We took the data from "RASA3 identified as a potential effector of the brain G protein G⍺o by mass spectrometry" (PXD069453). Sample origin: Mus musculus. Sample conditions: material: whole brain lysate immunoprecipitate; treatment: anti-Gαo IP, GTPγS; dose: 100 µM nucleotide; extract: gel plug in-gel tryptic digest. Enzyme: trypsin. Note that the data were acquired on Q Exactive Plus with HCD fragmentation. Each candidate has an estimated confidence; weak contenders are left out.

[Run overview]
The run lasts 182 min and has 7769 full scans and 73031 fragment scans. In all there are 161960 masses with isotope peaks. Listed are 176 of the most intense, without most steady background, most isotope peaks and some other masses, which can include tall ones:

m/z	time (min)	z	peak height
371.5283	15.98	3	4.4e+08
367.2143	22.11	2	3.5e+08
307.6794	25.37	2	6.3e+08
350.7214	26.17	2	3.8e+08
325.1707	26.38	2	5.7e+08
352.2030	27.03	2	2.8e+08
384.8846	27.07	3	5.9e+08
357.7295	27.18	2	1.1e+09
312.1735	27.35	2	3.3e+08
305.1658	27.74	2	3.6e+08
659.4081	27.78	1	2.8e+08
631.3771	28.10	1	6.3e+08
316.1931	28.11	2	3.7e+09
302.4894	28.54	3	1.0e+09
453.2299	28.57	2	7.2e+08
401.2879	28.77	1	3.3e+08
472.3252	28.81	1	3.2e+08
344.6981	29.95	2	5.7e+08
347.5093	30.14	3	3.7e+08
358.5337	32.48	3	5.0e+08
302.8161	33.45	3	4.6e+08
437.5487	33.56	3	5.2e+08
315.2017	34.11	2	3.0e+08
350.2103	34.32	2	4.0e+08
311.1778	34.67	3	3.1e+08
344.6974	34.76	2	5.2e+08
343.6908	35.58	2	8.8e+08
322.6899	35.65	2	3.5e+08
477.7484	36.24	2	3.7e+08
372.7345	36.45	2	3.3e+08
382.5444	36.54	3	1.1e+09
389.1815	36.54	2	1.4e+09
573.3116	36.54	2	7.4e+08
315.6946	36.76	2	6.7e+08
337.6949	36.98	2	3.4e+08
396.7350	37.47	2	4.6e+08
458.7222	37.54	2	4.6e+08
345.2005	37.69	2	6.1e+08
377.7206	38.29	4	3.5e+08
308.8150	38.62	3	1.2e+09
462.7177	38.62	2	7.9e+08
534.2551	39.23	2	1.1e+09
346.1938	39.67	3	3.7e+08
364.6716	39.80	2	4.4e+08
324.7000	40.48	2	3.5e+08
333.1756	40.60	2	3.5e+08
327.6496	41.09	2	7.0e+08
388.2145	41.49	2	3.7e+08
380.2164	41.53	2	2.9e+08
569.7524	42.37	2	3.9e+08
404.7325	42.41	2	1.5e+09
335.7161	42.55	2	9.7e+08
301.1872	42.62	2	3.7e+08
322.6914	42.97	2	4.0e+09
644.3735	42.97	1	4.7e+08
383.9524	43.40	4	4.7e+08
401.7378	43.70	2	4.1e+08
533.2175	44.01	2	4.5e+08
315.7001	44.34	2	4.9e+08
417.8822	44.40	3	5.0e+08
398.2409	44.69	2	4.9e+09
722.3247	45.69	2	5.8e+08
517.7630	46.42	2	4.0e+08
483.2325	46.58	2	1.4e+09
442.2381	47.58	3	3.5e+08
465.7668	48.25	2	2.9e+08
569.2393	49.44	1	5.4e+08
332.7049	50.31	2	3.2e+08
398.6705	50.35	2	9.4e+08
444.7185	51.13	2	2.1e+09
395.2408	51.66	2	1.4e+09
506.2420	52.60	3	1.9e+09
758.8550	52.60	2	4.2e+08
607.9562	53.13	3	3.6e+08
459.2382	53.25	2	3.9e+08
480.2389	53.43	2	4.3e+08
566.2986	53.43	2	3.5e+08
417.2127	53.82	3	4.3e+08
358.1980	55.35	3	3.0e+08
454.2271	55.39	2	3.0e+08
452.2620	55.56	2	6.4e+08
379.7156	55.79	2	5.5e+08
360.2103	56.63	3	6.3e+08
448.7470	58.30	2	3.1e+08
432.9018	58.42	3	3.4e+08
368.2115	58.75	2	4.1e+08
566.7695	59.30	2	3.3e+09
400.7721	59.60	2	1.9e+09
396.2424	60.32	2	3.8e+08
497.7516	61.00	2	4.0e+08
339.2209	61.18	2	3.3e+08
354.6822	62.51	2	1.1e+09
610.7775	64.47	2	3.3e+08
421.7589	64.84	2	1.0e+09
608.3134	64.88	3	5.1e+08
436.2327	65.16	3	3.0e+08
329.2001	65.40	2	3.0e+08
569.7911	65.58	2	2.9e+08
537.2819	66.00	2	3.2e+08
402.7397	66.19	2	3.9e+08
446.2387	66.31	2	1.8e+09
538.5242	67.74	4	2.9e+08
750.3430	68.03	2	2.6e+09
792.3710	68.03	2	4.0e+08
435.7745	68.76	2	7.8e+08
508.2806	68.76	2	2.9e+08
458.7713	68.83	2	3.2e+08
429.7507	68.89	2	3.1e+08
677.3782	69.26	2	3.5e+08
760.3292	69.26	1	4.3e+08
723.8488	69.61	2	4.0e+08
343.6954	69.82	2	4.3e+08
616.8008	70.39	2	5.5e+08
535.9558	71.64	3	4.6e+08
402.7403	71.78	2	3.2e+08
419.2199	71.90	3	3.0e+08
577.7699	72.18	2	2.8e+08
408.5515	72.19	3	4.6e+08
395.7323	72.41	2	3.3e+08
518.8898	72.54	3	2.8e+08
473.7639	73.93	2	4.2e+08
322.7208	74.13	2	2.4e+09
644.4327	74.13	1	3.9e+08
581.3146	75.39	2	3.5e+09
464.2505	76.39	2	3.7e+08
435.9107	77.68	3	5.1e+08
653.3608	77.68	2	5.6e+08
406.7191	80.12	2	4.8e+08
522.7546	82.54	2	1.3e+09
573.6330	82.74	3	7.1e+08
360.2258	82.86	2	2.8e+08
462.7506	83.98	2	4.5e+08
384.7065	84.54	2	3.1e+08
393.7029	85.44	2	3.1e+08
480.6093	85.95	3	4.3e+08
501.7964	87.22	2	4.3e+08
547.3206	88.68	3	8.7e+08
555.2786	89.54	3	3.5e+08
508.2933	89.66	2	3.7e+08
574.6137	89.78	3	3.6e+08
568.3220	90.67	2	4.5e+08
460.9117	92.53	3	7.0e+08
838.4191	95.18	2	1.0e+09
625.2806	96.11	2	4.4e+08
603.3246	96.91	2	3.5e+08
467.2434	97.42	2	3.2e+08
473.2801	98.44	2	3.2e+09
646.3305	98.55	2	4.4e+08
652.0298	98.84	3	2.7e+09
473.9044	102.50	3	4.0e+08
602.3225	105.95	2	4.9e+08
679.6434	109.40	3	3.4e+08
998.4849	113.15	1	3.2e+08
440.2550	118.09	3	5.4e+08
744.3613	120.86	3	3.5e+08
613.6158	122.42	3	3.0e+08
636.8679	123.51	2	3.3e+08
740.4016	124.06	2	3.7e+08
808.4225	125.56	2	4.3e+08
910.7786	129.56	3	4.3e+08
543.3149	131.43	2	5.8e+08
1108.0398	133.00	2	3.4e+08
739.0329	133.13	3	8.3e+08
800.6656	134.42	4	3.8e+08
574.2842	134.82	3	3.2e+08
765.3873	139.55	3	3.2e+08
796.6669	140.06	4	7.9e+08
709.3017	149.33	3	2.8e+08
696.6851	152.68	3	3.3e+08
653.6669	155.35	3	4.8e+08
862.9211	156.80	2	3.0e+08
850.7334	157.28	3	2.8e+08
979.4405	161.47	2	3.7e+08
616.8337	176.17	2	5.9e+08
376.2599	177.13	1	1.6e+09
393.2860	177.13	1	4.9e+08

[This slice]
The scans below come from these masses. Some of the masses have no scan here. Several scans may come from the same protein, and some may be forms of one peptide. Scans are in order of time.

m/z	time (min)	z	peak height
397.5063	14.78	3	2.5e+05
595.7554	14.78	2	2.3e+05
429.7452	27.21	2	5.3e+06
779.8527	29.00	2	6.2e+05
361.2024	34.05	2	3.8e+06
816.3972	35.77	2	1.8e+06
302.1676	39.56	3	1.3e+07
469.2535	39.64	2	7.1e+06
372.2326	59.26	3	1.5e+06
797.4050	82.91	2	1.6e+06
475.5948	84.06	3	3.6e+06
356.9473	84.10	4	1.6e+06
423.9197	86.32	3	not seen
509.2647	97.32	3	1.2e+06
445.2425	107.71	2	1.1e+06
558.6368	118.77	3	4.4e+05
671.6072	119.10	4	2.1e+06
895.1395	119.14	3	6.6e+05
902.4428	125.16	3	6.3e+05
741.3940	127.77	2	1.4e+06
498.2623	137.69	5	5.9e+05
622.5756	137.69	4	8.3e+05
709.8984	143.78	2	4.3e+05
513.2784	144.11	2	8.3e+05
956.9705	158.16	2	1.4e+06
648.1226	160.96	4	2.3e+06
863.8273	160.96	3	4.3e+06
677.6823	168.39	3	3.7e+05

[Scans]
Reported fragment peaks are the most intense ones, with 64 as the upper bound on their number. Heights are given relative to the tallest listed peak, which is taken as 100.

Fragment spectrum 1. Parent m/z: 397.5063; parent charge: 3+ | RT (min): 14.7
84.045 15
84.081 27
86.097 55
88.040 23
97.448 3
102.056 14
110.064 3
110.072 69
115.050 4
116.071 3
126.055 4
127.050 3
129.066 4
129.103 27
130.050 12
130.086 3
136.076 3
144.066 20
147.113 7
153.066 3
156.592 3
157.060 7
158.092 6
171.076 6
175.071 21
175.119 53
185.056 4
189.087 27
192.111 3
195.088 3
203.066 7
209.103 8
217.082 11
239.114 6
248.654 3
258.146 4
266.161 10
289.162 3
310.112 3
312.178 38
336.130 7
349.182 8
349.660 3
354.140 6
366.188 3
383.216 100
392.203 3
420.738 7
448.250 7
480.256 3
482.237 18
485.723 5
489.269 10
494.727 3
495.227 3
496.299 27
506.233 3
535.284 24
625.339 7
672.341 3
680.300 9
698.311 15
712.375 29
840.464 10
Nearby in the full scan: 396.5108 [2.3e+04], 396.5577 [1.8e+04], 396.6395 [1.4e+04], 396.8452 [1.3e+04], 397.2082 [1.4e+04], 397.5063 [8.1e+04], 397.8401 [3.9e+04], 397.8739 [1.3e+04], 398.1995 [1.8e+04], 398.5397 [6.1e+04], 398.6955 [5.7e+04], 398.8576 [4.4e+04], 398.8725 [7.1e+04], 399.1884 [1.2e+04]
Suggested sequence: DSGSDGHSVSSR [99%]
Source protein: FK506-binding protein 15 (Fkbp15, Q6P9Q6)
Peak labels: y1 +R = 175.119 | y3 +SS = 349.182 | y4 +V = 448.250 | y5 +S = 535.284 | y6 +H = 672.341 | y10 2+ = 494.727 | b2 +DS = 203.066 | y1-NH3 = 158.092 | y10-H2O 2+ = 485.723 | b2-H2O = 185.056 | a1 = 88.040 | a2 = 175.071 | internal-DGH = 310.112 | Imm-H = 110.072 | y10 2+ M+1 = 495.227

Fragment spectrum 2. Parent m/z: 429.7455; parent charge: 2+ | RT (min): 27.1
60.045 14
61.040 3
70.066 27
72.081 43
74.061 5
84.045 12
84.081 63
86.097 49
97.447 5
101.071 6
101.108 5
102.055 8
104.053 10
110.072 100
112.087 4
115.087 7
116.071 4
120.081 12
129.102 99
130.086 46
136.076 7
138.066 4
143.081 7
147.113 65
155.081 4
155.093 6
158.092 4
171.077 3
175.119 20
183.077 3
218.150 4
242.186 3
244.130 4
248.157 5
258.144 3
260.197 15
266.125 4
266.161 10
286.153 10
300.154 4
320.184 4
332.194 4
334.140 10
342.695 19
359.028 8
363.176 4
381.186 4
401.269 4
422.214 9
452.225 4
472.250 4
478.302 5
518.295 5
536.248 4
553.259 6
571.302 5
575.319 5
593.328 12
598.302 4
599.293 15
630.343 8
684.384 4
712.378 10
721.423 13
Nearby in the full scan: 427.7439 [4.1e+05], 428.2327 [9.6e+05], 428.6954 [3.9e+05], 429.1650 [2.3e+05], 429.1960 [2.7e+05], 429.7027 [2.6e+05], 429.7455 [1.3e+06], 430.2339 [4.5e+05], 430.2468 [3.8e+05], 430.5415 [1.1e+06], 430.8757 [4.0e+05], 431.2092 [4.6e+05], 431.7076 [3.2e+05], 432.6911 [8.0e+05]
Suggested sequence: HKDAFLK [99%]
Source protein: Dihydrolipoyllysine-residue succinyltransferase component of 2-oxoglutarate dehydrogenase complex, mitochondrial (Dlst, Q9D2G2)
Peak labels: y1 +K = 147.113 | y2 +L = 260.197 | y4 +AF = 478.302 | y5 +D = 593.328 | y6 +K = 721.423 | b2 +HK = 266.161 | b3 +D = 381.186 | b4 +A = 452.225 | b5 +F = 599.293 | b5 2+ = 300.154 | b6 +L = 712.378 | y1-H2O = 129.102 | y1-NH3 = 130.086 | y2-H2O = 242.186 | y5-H2O = 575.319 | b3-H2O = 363.176 | a5 = 571.302 | a6 = 684.384 | internal-KD = 244.130 | internal-DAF = 334.140 | Imm-K-NH3 = 84.081 | Imm-L/I = 86.097 | Imm-K = 101.108 | Imm-H = 110.072 | Imm-F = 120.081

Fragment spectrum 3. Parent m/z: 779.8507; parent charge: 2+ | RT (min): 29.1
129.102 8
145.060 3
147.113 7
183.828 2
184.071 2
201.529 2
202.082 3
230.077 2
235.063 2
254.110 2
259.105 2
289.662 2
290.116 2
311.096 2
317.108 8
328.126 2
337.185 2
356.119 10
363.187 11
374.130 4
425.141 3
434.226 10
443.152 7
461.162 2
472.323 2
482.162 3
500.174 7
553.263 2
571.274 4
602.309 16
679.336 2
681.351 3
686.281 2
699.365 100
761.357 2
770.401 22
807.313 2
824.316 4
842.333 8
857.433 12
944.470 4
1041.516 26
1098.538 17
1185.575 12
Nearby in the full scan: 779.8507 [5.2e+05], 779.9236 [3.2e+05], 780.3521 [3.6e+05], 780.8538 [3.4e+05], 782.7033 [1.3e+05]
Suggested sequence: GSGGDSGPSSAPPAASEK [99%]
Source protein: Pannexin-2 (Panx2, Q6IMP4)
Peak labels: y1 +K = 147.113 | y3 +SE = 363.187 | y4 +A = 434.226 | y6 +PA = 602.309 | y7 +P = 699.365 | y8 +A = 770.401 | y9 +S = 857.433 | y10 +S = 944.470 | y11 +P = 1041.516 | y12 +G = 1098.538 | y13 +S = 1185.575 | b2 +GS = 145.060 | b3 +G = 202.082 | b4 +G = 259.105 | b5 +D = 374.130 | b6 +S = 461.162 | y1-H2O = 129.102 | y7-H2O = 681.351 | b3-H2O = 184.071 | b5-H2O = 356.119 | b6-H2O = 443.152 | b7-H2O = 500.174 | b11-H2O = 842.333 | internal-GGD = 230.077 | internal-SGGD = 317.108 | internal-APPA = 337.185 | internal-PPAASE = 553.263

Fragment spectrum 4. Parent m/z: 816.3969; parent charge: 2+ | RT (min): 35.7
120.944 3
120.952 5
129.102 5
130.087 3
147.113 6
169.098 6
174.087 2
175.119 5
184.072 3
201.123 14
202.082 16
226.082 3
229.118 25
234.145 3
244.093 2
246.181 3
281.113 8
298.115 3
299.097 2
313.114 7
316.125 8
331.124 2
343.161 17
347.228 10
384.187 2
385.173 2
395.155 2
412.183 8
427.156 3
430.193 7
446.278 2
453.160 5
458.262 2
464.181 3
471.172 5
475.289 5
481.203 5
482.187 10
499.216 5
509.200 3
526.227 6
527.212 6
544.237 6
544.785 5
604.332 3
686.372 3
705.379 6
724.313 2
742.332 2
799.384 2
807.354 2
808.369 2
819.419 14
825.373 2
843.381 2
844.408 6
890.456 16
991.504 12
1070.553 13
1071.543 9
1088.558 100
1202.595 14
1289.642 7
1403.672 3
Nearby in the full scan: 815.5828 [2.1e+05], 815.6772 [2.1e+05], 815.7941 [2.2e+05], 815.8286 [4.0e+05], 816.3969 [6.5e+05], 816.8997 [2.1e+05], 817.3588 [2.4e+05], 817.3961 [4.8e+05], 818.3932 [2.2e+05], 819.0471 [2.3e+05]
Suggested sequence: VENSNPTANTEQTVK [99%]
Source protein: Leucine-rich repeat-containing protein 7 (Lrrc7, Q80TE7)
Peak labels: y1 +K = 147.113 | y2 +V = 246.181 | y3 +T = 347.228 | y4 +Q = 475.289 | y5 +E = 604.332 | y6 +T = 705.379 | y7 +N = 819.419 | y8 +A = 890.456 | y9 +T = 991.504 | y10 +P = 1088.558 | y10 2+ = 544.785 | y11 +N = 1202.595 | y12 +S = 1289.642 | y13 +N = 1403.672 | b2 +VE = 229.118 | b3 +N = 343.161 | b4 +S = 430.193 | b5 +N = 544.237 | b7 +PT = 742.332 | y1-H2O = 129.102 | y1-NH3 = 130.087 | y4-NH3 = 458.262 | y10-H2O = 1070.553 | y10-NH3 = 1071.543 | b4-H2O = 412.183 | b5-H2O = 526.227 | b5-NH3 = 527.212 | a2 = 201.123 | internal-NS-CO = 174.087 | internal-NS-H2O = 184.072 | internal-NS = 202.082 | internal-EN-H2O = 226.082 | internal-EN = 244.093 | internal-NSN-H2O = 298.115 | internal-ENS-H2O = 313.114 | internal-NSN = 316.125 | internal-ENS = 331.124 | internal-NPTA = 384.187

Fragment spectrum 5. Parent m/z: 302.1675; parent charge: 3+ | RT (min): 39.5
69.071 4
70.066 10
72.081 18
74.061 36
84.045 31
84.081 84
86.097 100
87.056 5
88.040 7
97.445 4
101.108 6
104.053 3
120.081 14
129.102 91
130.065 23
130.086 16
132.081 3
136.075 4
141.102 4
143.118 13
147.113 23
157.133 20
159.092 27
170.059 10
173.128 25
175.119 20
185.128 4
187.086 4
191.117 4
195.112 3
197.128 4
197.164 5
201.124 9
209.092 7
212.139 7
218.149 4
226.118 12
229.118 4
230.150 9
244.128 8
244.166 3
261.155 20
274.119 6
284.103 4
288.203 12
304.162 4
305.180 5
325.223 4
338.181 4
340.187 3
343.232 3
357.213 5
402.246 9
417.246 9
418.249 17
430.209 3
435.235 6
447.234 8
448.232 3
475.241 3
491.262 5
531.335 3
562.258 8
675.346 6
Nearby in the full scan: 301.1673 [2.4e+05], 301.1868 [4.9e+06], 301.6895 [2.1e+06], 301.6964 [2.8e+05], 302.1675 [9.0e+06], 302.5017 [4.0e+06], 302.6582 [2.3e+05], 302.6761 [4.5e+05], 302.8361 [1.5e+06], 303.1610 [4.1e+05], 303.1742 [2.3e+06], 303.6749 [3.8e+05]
Suggested sequence: TKIDWNK [99%]
Source protein: F-actin-capping protein subunit alpha-2 (Capza2, P47754) (or a close relative)
Peak labels: y1 +K = 147.113 | y1 2+ = 74.061 | y2 +N = 261.155 | y3 +W = 447.234 | y4 +D = 562.258 | y5 +I = 675.346 | b2 +TK = 230.150 | b3 +I = 343.232 | y1-H2O = 129.102 | y1-NH3 = 130.086 | y2-NH3 = 244.128 | y3-NH3 = 430.209 | b2-H2O = 212.139 | b3-H2O = 325.223 | internal-KID = 357.213 | Imm-K-NH3 = 84.081 | Imm-L/I = 86.097 | Imm-N = 87.056 | Imm-D = 88.040 | Imm-K = 101.108 | Imm-W = 159.092

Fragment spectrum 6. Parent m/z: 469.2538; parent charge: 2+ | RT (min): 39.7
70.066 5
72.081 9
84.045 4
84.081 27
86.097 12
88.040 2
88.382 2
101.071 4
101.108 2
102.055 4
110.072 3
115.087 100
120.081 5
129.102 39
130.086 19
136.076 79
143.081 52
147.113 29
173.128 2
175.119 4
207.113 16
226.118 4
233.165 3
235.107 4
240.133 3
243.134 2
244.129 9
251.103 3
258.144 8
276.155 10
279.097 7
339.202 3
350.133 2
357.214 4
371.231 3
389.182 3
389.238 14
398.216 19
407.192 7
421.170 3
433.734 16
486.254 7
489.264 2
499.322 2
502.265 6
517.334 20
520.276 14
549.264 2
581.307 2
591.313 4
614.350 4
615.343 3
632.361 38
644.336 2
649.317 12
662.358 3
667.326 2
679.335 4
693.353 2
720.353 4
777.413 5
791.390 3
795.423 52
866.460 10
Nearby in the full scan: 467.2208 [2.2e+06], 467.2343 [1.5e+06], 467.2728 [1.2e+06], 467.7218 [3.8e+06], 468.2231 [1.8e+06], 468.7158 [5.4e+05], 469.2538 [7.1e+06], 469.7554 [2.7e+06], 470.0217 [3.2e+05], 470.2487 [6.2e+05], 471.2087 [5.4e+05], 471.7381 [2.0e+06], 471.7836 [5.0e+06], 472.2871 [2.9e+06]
Suggested sequence: QYVSAIEK [90%]
Source protein: Coiled-coil domain-containing protein 91 (Ccdc91, Q9D8L5)
Peak labels: y1 +K = 147.113 | y2 +E = 276.155 | y3 +I = 389.238 | b5 = 549.264 | b6 +I = 662.358 | b7 +E = 791.390 | y1-H2O = 129.102 | y1-NH3 = 130.086 | y2-H2O = 258.144 | y3-H2O = 371.231 | b6-H2O = 644.336 | a1 = 101.071 | Imm-V = 72.081 | Imm-E-H2O = 84.045 | Imm-K-NH3 = 84.081 | Imm-L/I = 86.097 | Imm-K = 101.108 | Imm-E = 102.055 | Imm-Y = 136.076

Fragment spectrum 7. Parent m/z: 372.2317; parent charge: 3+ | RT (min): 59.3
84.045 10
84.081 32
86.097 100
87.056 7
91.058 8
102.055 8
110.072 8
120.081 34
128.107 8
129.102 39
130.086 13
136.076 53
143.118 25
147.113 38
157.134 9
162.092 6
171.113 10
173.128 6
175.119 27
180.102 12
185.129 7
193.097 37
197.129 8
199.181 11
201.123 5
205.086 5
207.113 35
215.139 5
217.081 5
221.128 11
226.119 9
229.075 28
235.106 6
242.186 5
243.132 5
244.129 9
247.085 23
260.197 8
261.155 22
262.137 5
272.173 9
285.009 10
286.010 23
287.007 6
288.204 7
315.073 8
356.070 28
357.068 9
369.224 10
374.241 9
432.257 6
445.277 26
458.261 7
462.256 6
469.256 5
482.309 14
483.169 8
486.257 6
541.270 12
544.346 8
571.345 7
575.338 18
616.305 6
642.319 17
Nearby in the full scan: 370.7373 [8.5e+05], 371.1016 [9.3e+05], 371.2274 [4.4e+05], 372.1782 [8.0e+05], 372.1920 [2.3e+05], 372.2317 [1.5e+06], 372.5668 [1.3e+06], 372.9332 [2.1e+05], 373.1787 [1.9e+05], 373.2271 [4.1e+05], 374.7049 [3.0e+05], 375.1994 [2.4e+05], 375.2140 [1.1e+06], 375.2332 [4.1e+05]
Suggested sequence: LKSEIVALNK [99%]
Source protein: Ras-specific guanine nucleotide-releasing factor 2 (Rasgrf2, P70392)
Peak labels: y1 +K = 147.113 | y2 +N = 261.155 | y3 +L = 374.241 | y4 +A = 445.277 | y5 +V = 544.346 | b2 +LK = 242.186 | b4 +SE = 458.261 | b5 +I = 571.345 | y1-H2O = 129.102 | y1-NH3 = 130.086 | y2-NH3 = 244.129 | Imm-E-H2O = 84.045 | Imm-K-NH3 = 84.081 | Imm-L/I = 86.097 | Imm-N = 87.056 | Imm-E = 102.055

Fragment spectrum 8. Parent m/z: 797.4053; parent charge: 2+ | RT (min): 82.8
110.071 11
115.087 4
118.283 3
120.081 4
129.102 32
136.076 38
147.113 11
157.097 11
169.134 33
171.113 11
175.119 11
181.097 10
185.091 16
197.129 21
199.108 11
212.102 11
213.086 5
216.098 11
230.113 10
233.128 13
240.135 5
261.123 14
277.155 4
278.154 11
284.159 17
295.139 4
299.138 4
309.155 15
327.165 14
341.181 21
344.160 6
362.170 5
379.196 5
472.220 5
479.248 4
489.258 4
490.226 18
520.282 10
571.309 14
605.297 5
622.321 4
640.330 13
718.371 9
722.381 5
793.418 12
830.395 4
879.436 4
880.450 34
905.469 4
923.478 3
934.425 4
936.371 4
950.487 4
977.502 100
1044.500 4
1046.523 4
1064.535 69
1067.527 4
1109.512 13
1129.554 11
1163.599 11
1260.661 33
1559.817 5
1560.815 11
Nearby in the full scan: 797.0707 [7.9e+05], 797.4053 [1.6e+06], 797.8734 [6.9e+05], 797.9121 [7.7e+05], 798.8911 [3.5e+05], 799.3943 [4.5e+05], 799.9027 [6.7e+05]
Suggested sequence: unassigned

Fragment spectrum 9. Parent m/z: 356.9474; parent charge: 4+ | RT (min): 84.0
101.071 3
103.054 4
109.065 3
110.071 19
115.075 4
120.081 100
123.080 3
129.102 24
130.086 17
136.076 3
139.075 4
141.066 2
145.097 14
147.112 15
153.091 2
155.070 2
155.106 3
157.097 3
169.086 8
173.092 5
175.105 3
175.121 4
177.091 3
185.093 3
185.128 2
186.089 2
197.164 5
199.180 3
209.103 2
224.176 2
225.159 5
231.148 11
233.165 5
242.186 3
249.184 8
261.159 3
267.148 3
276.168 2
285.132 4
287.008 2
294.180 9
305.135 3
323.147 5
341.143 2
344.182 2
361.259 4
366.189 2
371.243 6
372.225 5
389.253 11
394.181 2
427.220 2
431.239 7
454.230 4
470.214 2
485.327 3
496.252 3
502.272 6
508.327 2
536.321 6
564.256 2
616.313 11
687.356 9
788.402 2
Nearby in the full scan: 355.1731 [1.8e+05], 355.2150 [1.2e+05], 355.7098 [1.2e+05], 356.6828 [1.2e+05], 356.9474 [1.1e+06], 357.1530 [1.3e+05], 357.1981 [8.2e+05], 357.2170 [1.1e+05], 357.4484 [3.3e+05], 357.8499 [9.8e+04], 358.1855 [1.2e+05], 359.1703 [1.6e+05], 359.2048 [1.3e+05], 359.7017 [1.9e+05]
Suggested sequence: KLFFTTANAHFK [99%]
Source protein: DmX-like protein 2 (Dmxl2, Q8BPN8)
Peak labels: y1 +K = 147.112 | y2 +F = 294.180 | y3 +H = 431.239 | y4 +A = 502.272 | y5 +N = 616.313 | y6 +A = 687.356 | y6 2+ = 344.182 | y7 +T = 788.402 | b2 +KL = 242.186 | b3 +F = 389.253 | b4 +F = 536.321 | y1-H2O = 129.102 | y1-NH3 = 130.086 | y2-H2O = 276.168 | b2-H2O = 224.176 | b2-NH3 = 225.159 | b3-H2O = 371.243 | b3-NH3 = 372.225 | a3 = 361.259 | a4 = 508.327 | internal-TA-CO = 145.097 | internal-TA = 173.092 | internal-AN = 186.089 | internal-AH = 209.103 | internal-LF-CO = 233.165 | internal-LF = 261.159 | internal-HF = 285.132 | internal-NAH = 323.147 | internal-ANAH = 394.181 | internal-NAHF = 470.214 | Imm-H = 110.071 | Imm-F = 120.081

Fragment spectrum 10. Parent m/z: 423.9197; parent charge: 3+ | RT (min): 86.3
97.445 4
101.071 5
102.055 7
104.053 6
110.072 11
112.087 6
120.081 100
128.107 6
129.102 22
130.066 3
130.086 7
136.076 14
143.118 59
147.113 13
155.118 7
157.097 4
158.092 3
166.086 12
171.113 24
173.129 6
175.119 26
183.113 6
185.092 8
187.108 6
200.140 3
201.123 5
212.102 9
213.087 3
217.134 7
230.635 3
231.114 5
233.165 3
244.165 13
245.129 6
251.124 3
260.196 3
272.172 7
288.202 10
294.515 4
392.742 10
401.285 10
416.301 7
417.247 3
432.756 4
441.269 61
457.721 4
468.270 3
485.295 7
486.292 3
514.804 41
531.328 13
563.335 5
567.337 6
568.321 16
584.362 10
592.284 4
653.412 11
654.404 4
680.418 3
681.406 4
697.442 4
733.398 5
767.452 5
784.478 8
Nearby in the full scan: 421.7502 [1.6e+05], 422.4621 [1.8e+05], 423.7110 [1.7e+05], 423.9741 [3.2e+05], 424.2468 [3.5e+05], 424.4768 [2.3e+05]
Suggested sequence: KLGERLSLEPK [60%]
Source protein: Short transient receptor potential channel 6 (Trpc6, Q61143), if the peptide is right
Peak labels: y1 +K = 147.113 | y2 +P = 244.165 | y3 2+ +E = 187.108 | y4 +L = 486.292 | b5 = 584.362 | b6 +L = 697.442 | b7 +S = 784.478 | b7 2+ = 392.742 | y1-H2O = 129.102 | y1-NH3 = 130.086 | b6-NH3 = 680.418 | b7-NH3 = 767.452 | Imm-E = 102.055 | Imm-R-NH3 = 112.087

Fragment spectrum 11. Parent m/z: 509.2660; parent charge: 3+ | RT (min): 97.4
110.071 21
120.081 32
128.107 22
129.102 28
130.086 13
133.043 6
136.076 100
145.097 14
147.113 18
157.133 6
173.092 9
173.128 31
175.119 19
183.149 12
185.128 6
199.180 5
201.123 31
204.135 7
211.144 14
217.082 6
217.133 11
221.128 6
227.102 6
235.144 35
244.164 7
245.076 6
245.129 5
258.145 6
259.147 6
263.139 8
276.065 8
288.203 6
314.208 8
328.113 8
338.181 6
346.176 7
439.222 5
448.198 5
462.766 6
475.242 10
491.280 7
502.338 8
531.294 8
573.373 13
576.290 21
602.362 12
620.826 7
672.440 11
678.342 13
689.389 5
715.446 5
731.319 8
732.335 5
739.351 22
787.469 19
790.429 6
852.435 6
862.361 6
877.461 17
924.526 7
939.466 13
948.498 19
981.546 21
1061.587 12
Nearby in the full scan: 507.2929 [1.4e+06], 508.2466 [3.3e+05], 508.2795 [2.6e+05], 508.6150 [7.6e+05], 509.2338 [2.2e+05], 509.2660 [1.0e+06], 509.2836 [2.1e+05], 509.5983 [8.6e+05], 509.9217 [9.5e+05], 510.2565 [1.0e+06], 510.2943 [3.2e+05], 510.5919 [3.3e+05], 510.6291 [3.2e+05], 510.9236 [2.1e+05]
Suggested sequence: LPFTQSIYTHYR [99%]
Source protein: Trafficking protein particle complex subunit 14 (Trappc14, Q3UTZ3)
Peak labels: y1 +R = 175.119 | y2 +Y = 338.181 | y3 +H = 475.242 | y4 +T = 576.290 | y5 +Y = 739.351 | y6 +I = 852.435 | y7 +S = 939.466 | b2 +LP = 211.144 | a2 = 183.149 | internal-PFT = 346.176 | Imm-H = 110.071 | Imm-F = 120.081 | Imm-Y = 136.076

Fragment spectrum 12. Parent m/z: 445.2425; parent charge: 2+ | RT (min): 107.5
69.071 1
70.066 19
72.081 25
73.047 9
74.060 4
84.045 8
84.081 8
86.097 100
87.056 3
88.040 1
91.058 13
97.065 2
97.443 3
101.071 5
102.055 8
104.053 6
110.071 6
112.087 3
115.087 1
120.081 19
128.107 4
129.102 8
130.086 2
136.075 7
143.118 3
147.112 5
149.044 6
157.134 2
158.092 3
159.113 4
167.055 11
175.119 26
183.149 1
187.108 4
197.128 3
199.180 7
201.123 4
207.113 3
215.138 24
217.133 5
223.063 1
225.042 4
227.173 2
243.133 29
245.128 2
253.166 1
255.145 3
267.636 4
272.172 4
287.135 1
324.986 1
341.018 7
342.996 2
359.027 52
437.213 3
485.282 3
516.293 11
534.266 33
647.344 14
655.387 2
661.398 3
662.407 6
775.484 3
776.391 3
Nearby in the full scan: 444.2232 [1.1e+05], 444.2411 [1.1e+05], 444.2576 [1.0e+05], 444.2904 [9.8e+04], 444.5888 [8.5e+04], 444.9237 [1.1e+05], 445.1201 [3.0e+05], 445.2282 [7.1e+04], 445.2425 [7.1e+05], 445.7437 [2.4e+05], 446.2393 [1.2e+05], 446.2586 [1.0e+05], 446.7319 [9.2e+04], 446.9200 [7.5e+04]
Suggested sequence: LELPFDR [99%]
Source protein: Pannexin-2 (Panx2, Q6IMP4)
Peak labels: y1 +R = 175.119 | y3 +FD = 437.213 | y4 +P = 534.266 | y4 2+ = 267.636 | y5 +L = 647.344 | y6 +E = 776.391 | b2 +LE = 243.133 | y1-NH3 = 158.092 | a2 = 215.138 | internal-PF-CO = 217.133 | internal-PF = 245.128 | Imm-P = 70.066 | Imm-E-H2O = 84.045 | Imm-L/I = 86.097 | Imm-D = 88.040 | Imm-E = 102.055 | Imm-R-NH3 = 112.087 | Imm-F = 120.081

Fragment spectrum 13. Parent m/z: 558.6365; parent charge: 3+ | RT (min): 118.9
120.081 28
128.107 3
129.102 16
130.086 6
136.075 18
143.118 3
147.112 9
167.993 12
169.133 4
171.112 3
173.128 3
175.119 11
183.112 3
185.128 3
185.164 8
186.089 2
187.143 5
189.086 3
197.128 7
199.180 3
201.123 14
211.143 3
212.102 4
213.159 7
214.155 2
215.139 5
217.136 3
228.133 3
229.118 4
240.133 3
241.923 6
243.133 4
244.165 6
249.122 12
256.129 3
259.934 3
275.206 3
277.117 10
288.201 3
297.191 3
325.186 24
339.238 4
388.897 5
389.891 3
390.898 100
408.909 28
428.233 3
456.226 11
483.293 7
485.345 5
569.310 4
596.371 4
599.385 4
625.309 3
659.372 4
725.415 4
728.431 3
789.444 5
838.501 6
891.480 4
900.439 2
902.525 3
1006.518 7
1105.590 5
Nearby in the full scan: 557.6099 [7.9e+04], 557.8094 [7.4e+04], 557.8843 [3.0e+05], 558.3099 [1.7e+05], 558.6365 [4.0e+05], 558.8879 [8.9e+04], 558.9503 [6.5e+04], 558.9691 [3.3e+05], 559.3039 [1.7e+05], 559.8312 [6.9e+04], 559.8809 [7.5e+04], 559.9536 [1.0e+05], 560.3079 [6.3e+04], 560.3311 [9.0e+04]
Suggested sequence: [+26.0157]-LGQMIVDYENPLKK [90%]
Source protein: Nck-associated protein 1 (Nckap1, P28660)
Peak labels: y1 +K = 147.112 | y2 +K = 275.206 | y4 +PL = 485.345 | y5 +N = 599.385 | y6 +E = 728.431 | y8 +DY = 1006.518 | y9 +V = 1105.590 | b2 +[+26.0157]-LG = 197.128 | b3 +Q = 325.186 | b4 +M = 456.226 | b5 +I = 569.310 | y1-H2O = 129.102 | y1-NH3 = 130.086 | a2 = 169.133 | a3 = 297.191 | a4 = 428.233 | internal-PLK = 339.238 | Imm-Y = 136.075

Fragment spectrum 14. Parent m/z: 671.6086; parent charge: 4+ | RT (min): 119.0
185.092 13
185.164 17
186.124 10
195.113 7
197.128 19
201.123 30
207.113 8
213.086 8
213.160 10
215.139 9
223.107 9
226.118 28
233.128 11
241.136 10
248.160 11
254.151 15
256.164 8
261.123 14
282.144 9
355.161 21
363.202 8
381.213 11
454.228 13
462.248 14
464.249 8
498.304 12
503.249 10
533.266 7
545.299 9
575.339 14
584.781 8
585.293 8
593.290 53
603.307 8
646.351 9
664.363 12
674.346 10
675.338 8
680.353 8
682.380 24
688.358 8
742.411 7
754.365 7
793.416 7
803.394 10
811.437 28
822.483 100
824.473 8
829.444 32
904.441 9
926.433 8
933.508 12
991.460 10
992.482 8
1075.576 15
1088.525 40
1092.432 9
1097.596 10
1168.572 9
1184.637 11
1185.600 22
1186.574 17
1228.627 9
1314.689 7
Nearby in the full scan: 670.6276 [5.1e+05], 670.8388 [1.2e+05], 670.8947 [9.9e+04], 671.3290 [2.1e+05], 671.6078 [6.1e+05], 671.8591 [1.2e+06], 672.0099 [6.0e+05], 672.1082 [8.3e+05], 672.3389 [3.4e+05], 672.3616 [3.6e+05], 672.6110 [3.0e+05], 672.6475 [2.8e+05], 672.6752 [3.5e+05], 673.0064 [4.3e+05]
Suggested sequence: LSASPQEVGKPYLESFQPNLHITK [90%]
Source protein: Reticulon-4 (Rtn4, Q99P72)
Peak labels: y2 +TK = 248.160 | y4 +HI = 498.304 | y7 +PNL = 822.483 | y9 +FQ = 1097.596 | y10 +S = 1184.637 | b2 +LS = 201.123 | y8-NH3 = 933.508 | b3-H2O = 254.151 | internal-PQE = 355.161 | internal-PQEV = 454.228 | internal-PNLH = 462.248 | internal-PYLE = 503.249

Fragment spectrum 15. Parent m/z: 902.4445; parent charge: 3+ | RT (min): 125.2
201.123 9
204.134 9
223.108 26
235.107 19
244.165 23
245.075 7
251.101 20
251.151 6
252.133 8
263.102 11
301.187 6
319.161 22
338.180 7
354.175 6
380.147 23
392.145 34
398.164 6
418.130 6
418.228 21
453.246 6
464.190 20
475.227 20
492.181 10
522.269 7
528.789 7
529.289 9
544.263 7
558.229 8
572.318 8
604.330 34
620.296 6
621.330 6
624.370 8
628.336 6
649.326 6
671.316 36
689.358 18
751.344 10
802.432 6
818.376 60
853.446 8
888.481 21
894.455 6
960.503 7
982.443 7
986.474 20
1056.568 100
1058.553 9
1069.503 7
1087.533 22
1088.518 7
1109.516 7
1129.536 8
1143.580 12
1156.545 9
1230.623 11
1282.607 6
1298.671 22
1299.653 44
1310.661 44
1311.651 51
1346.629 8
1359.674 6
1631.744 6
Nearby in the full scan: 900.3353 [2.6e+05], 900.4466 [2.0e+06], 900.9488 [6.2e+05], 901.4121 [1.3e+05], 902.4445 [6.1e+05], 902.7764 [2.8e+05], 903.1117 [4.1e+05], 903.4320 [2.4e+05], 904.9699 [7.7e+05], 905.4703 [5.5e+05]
Suggested sequence: DASFHIFPATSTAESSPAANVSVVDGK [99%]
Source protein: Oxysterol-binding protein-related protein 6 (Osbpl6, Q8BXR9)
Peak labels: y2 +GK = 204.134 | y3 +D = 319.161 | y4 +V = 418.228 | y6 +SV = 604.330 | y9 +ANV = 888.481 | y11 +PA = 1056.568 | y11 2+ = 528.789 | y13 +SS = 1230.623 | y14 +E = 1359.674 | b5 = 558.229 | b6 +I = 671.316 | b7 +F = 818.376 | b9 +PA = 986.474 | b10 +T = 1087.533 | b10 2+ = 544.263 | b13 +STA = 1346.629 | b10-H2O = 1069.503 | b11-H2O = 1156.545 | b16-H2O = 1631.744 | internal-SF = 235.107 | internal-HI = 251.151 | internal-PAAN = 354.175 | internal-PAANV = 453.246 | y11 2+ M+1 = 529.289

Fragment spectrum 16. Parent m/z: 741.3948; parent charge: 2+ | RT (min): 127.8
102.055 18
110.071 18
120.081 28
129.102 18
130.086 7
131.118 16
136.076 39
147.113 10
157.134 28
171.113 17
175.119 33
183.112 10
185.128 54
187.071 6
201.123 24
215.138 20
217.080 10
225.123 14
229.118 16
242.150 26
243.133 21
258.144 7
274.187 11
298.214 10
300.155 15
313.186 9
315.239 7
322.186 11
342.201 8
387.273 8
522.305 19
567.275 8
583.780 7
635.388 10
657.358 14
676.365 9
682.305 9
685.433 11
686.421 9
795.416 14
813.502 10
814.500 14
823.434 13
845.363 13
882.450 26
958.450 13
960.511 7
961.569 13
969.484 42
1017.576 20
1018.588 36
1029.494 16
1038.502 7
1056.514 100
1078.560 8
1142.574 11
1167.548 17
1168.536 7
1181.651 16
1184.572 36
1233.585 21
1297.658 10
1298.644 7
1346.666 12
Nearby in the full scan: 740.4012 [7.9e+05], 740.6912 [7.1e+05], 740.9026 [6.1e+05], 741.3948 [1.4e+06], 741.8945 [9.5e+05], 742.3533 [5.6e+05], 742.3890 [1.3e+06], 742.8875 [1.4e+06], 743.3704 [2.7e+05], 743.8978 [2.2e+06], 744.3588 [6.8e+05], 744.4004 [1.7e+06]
Suggested sequence: LALQSSSC[+57.0215]LSLFR [99%]
Source protein: Nck-associated protein 1 (Nckap1, P28660)
Peak labels: y1 +R = 175.119 | y2 +F = 322.186 | y4 +SL = 522.305 | y5 +L = 635.388 | y6 +C[+57.0215] = 795.416 | y7 +S = 882.450 | y8 +S = 969.484 | y9 +S = 1056.514 | y10 +Q = 1184.572 | y11 +L = 1297.658 | b2 +LA = 185.128 | b3 +L = 298.214 | y9-H2O = 1038.502 | y10-NH3 = 1167.548 | y10-H2O 2+ = 583.780 | a2 = 157.134 | internal-LS-H2O = 183.112 | internal-LS = 201.123 | internal-LQ = 242.150 | internal-ALQ = 313.186 | Imm-F = 120.081

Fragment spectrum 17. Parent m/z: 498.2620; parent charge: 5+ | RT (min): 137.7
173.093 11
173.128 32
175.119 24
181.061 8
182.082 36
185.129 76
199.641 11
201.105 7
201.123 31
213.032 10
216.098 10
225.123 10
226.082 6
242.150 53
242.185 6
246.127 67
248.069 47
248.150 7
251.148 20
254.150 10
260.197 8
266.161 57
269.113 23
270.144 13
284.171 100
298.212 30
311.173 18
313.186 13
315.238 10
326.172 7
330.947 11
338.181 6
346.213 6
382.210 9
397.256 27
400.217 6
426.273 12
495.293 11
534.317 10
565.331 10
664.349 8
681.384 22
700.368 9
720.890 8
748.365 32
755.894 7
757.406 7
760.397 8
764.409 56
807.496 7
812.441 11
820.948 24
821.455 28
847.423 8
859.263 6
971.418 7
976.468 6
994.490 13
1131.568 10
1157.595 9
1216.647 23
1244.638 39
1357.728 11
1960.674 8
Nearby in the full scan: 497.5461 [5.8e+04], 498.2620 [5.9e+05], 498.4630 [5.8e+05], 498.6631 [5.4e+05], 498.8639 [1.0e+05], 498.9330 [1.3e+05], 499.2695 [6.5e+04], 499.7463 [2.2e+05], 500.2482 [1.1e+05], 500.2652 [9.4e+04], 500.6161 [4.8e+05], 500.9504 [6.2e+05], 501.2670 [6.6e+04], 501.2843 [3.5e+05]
Suggested sequence: LALQSSSC[+57.0215]LSLFRDEVFHIHK [99%]
Source protein: Nck-associated protein 1 (Nckap1, P28660)
Peak labels: y2 +HK = 284.171 | y3 +I = 397.256 | y4 +H = 534.317 | y5 +F = 681.384 | y10 2+ = 664.349 | y11 2+ +L = 720.890 | y12 2+ +S = 764.409 | y13 2+ +L = 820.948 | b2 +LA = 185.129 | b3 +L = 298.212 | b4 +Q = 426.273 | y2-H2O = 266.161 | y12-NH3 2+ = 755.894 | y13-NH3 2+ = 812.441 | b5-H2O = 495.293 | internal-ALQ = 313.186 | internal-ALQS = 400.217 | y13 2+ M+1 = 821.455

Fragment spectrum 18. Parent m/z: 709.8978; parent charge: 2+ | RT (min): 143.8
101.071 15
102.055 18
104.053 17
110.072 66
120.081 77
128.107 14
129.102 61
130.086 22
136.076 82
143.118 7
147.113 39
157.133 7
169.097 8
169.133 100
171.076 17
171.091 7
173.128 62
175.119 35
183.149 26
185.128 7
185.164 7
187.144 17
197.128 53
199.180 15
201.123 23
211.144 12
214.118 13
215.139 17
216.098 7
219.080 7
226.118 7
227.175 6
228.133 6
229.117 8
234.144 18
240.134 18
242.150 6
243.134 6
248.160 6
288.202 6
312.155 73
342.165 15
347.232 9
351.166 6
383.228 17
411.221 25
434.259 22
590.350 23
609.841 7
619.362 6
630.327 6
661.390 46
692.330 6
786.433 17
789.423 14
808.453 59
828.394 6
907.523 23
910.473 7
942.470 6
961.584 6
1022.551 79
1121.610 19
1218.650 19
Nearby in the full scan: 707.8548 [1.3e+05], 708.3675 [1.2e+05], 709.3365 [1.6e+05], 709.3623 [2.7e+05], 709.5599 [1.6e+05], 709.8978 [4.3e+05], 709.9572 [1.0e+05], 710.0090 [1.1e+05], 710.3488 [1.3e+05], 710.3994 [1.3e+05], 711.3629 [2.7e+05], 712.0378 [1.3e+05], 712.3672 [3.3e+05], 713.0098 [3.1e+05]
Suggested sequence: SLPVDVFAGVSLSK [99%]
Source protein: SLIT and NTRK-like protein 1 (Slitrk1, Q810C1)
Peak labels: y1 +K = 147.113 | y2 +S = 234.144 | y3 +L = 347.232 | y4 +S = 434.259 | y6 +GV = 590.350 | y7 +A = 661.390 | y8 +F = 808.453 | y9 +V = 907.523 | y10 +D = 1022.551 | y11 +V = 1121.610 | y12 2+ +P = 609.841 | b2 +SL = 201.123 | y1-H2O = 129.102 | y1-NH3 = 130.086 | a2 = 173.128 | internal-AGV = 228.133 | internal-PVD = 312.155 | internal-PVDV = 411.221 | Imm-F = 120.081

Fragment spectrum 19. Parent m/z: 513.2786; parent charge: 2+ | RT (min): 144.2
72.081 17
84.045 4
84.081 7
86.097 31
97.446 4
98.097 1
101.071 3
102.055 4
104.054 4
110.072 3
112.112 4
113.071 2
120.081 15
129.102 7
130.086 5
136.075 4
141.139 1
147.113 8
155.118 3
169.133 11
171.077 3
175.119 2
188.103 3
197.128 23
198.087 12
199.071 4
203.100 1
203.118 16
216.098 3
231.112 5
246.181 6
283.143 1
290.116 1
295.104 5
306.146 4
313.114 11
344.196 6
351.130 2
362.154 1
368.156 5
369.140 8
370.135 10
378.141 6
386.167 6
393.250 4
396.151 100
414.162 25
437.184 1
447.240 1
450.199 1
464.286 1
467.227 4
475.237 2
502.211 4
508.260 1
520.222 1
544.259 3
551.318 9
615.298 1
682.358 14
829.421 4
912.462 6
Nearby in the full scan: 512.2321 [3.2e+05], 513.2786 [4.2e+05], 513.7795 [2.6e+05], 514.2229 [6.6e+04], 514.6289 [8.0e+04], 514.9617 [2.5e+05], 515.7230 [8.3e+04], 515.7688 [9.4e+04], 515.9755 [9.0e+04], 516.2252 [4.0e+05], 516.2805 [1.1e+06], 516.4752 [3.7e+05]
Suggested sequence: [+26.0157]-LGFMSAFVK [60%]
Source protein: Dihydrolipoyllysine-residue succinyltransferase component of 2-oxoglutarate dehydrogenase complex, mitochondrial (Dlst, Q9D2G2), if the peptide is right
Peak labels: y1 +K = 147.113 | y2 +V = 246.181 | y3 +F = 393.250 | y4 +A = 464.286 | y5 +S = 551.318 | y6 +M = 682.358 | y7 +F = 829.421 | b2 +[+26.0157]-LG = 197.128 | b3 +F = 344.196 | b4 +M = 475.237 | y1-H2O = 129.102 | y1-NH3 = 130.086 | b5-H2O = 544.259 | b6-H2O = 615.298 | a1 = 112.112 | a2 = 169.133 | a4 = 447.240 | internal-MSA = 290.116 | internal-SAF = 306.146 | internal-FMSA = 437.184 | Imm-V = 72.081 | Imm-K-NH3 = 84.081 | Imm-L/I = 86.097 | Imm-M = 104.054 | Imm-F = 120.081

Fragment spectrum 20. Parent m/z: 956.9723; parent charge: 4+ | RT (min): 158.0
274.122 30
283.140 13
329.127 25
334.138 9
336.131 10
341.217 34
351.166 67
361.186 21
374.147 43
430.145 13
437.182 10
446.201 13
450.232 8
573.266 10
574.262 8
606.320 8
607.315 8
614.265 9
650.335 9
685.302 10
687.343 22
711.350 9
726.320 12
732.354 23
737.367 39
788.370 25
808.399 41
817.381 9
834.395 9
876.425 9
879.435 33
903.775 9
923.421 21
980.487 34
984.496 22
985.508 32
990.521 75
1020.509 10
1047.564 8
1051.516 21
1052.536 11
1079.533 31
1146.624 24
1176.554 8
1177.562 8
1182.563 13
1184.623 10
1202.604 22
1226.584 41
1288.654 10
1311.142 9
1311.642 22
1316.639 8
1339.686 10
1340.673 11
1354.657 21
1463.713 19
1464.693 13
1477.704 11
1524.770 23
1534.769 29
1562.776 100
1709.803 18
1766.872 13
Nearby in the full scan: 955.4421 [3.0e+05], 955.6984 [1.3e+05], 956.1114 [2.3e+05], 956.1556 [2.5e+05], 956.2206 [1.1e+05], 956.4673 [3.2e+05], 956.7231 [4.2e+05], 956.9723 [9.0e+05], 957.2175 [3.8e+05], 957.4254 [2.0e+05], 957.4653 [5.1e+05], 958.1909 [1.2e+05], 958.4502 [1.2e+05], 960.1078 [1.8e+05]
Suggested sequence: NVC[+57.0215]LWDTLISPGNSLIHGFTC[+57.0215]HDHGATVLQYAPK via the M+3 peak [50%]; or NVC[+57.0215]LWDTLISPGN[+0.9840]SLIHGFTC[+57.0215]HDHGATVLQYAPK via the M+2 peak [10%]
Source protein: DmX-like protein 2 (Dmxl2, Q8BPN8), if the peptide is right
Peak labels, taking the likeliest candidate: y5 = 606.320 | y10 = 1047.564 | y11 +H = 1184.623 | y12 2+ +D = 650.335 | y21 2+ = 1176.554 | b3 +NVC[+57.0215] = 374.147 | b10 = 1202.604 | b16-NH3 = 1766.872 | b18-H2O 2+ = 980.487

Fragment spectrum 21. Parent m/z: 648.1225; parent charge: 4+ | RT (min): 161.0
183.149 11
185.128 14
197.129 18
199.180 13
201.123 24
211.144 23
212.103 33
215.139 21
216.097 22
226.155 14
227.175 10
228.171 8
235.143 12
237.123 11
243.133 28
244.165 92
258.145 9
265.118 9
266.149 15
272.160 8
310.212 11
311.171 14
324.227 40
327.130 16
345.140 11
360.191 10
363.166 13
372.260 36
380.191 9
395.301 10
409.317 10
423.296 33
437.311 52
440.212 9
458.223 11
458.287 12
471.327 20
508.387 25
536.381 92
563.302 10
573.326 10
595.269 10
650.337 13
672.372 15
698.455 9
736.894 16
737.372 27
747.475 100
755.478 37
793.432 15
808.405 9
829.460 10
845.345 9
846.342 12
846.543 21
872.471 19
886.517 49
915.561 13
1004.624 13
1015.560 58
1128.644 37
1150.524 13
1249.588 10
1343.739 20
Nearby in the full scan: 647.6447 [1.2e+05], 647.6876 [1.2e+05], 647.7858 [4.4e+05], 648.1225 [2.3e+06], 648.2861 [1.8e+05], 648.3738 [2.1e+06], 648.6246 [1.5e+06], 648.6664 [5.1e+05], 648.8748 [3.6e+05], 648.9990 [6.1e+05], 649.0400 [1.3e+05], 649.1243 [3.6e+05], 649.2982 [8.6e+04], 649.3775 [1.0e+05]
Suggested sequence: VPLLLPNVSALESQIEMGNIVKPK [99%]
Source protein: Reticulon-4 (Rtn4, Q99P72)
Peak labels: y2 +PK = 244.165 | y3 +K = 372.260 | y4 +V = 471.327 | y6 +NI = 698.455 | y7 +G = 755.478 | y8 +M = 886.517 | y9 +E = 1015.560 | y10 +I = 1128.644 | y12 +SQ = 1343.739 | y12 2+ = 672.372 | y13 2+ +E = 736.894 | y14 2+ +L = 793.432 | y16 2+ +SA = 872.471 | b2 +VP = 197.129 | b3 +L = 310.212 | b4 +L = 423.296 | b5 +L = 536.381 | b7 +PN = 747.475 | b8 +V = 846.543 | y2-H2O = 226.155 | b9-H2O = 915.561 | a4 = 395.301 | a5 = 508.387 | internal-PL-CO = 183.149 | internal-AL = 185.128 | internal-LL-CO = 199.180 | internal-PL = 211.144 | internal-PN = 212.103 | internal-LE-CO = 215.139 | internal-SQ = 216.097 | internal-LL = 227.175 | internal-VK = 228.171 | internal-LE = 243.133 | internal-VSA = 258.145 | internal-SAL = 272.160 | internal-PNV = 311.171 | internal-PLL = 324.227 | internal-ESQ-H2O = 327.130 | internal-ESQ = 345.140 | internal-PLLL = 437.311 | internal-LESQ = 458.223

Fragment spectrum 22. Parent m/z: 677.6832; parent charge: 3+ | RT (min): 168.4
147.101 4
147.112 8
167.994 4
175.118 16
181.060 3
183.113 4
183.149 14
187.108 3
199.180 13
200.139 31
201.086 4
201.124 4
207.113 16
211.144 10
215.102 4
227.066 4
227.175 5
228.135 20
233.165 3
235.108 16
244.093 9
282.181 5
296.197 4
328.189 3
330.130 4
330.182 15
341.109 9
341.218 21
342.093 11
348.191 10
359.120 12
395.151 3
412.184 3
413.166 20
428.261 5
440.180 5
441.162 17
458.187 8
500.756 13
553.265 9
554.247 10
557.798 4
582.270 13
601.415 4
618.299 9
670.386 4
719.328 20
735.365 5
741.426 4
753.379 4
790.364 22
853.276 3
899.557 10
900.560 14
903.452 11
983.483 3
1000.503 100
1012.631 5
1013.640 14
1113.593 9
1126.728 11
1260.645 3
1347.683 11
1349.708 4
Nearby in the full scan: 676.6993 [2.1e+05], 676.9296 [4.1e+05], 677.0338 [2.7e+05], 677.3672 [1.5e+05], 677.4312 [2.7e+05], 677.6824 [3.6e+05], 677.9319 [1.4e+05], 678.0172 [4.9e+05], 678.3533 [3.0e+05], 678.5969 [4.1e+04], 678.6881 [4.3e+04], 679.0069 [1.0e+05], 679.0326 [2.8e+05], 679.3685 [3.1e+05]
Suggested sequence: QDDVLISFLPLAHMFER [99%]
Source protein: Long-chain-fatty-acid--CoA ligase 6 (Acsl6, Q91WC3)
Peak labels: y1 +R = 175.118 | y4 +MFE = 582.270 | y5 +H = 719.328 | y6 +A = 790.364 | y7 +L = 903.452 | y8 +P = 1000.503 | y8 2+ = 500.756 | y9 +L = 1113.593 | y10 +F = 1260.645 | y11 +S = 1347.683 | b2 +QD = 244.093 | b3 +D = 359.120 | b4 +V = 458.187 | y8-NH3 = 983.483 | b2-NH3 = 227.066 | b3-H2O = 341.109 | b3-NH3 = 342.093 | b4-H2O = 440.180 | b4-NH3 = 441.162 | b5-H2O = 553.265 | b5-NH3 = 554.247 | b7-H2O = 753.379 | internal-IS-H2O = 183.113 | internal-LP-CO = 183.149 | internal-DV-CO = 187.108 | internal-LI-CO = 199.180 | internal-IS = 201.124 | internal-SF-CO = 207.113 | internal-LP = 211.144 | internal-DV = 215.102 | internal-LI = 227.175 | internal-SF = 235.108 | internal-PLA = 282.181 | internal-DVL = 328.189 | internal-DDV = 330.130 | internal-ISF-H2O = 330.182 | internal-ISF = 348.191

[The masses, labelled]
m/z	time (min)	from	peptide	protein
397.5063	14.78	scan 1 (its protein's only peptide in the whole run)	DSGSDGHSVSSR	Fkbp15 (rests on one peptide)
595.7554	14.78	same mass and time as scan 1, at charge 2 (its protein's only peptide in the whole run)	DSGSDGHSVSSR	Fkbp15 (rests on one peptide)
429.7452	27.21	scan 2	HKDAFLK	Dlst
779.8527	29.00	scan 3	GSGGDSGPSSAPPAASEK	Panx2
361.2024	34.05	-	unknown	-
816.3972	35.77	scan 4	VENSNPTANTEQTVK	Lrrc7
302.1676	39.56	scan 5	TKIDWNK	Capza2 (or a close relative)
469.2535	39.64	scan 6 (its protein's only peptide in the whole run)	QYVSAIEK	Ccdc91 (rests on one peptide)
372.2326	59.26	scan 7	LKSEIVALNK	Rasgrf2
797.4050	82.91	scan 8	unknown	-
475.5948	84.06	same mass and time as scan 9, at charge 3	KLFFTTANAHFK	Dmxl2
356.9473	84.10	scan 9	KLFFTTANAHFK	Dmxl2
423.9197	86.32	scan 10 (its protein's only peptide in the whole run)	KLGERLSLEPK (uncertain)	Trpc6, if the peptide is right (rests on one peptide)
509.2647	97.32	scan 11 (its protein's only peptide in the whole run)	LPFTQSIYTHYR	Trappc14 (rests on one peptide)
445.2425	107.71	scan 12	LELPFDR	Panx2
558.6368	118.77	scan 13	[+26.0157]-LGQMIVDYENPLKK	Nckap1
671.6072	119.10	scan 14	LSASPQEVGKPYLESFQPNLHITK	Rtn4
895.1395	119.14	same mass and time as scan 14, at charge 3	LSASPQEVGKPYLESFQPNLHITK	Rtn4
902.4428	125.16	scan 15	DASFHIFPATSTAESSPAANVSVVDGK	Osbpl6
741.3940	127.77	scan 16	LALQSSSC[+57.0215]LSLFR	Nckap1
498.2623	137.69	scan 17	LALQSSSC[+57.0215]LSLFRDEVFHIHK	Nckap1
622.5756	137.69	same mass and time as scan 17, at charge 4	LALQSSSC[+57.0215]LSLFRDEVFHIHK	Nckap1
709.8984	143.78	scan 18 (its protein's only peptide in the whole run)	SLPVDVFAGVSLSK	Slitrk1 (rests on one peptide)
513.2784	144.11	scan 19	[+26.0157]-LGFMSAFVK (uncertain)	Dlst, if the peptide is right
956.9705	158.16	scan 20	NVC[+57.0215]LWDTLISPGNSLIHGFTC[+57.0215]HDHGATVLQYAPK via the M+3 peak (uncertain)	Dmxl2, if the peptide is right
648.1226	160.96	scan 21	VPLLLPNVSALESQIEMGNIVKPK	Rtn4
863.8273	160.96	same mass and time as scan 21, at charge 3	VPLLLPNVSALESQIEMGNIVKPK	Rtn4
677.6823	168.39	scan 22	QDDVLISFLPLAHMFER	Acsl6

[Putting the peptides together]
- Scans 3 and 12: 2 peptides of Pannexin-2 (Panx2, Q6IMP4). These scans cover residues 46-52 and 490-507 of its 677 residues.
- Scans 13, 16 and 17: 3 peptides of Nck-associated protein 1 (Nckap1, P28660). These scans cover residues 178-191 and 285-305 of its 1128 residues.
- Scans 14 and 21: 2 peptides of Reticulon-4 (Rtn4, Q99P72). These scans cover residues 765-788 and 918-941 of its 1162 residues.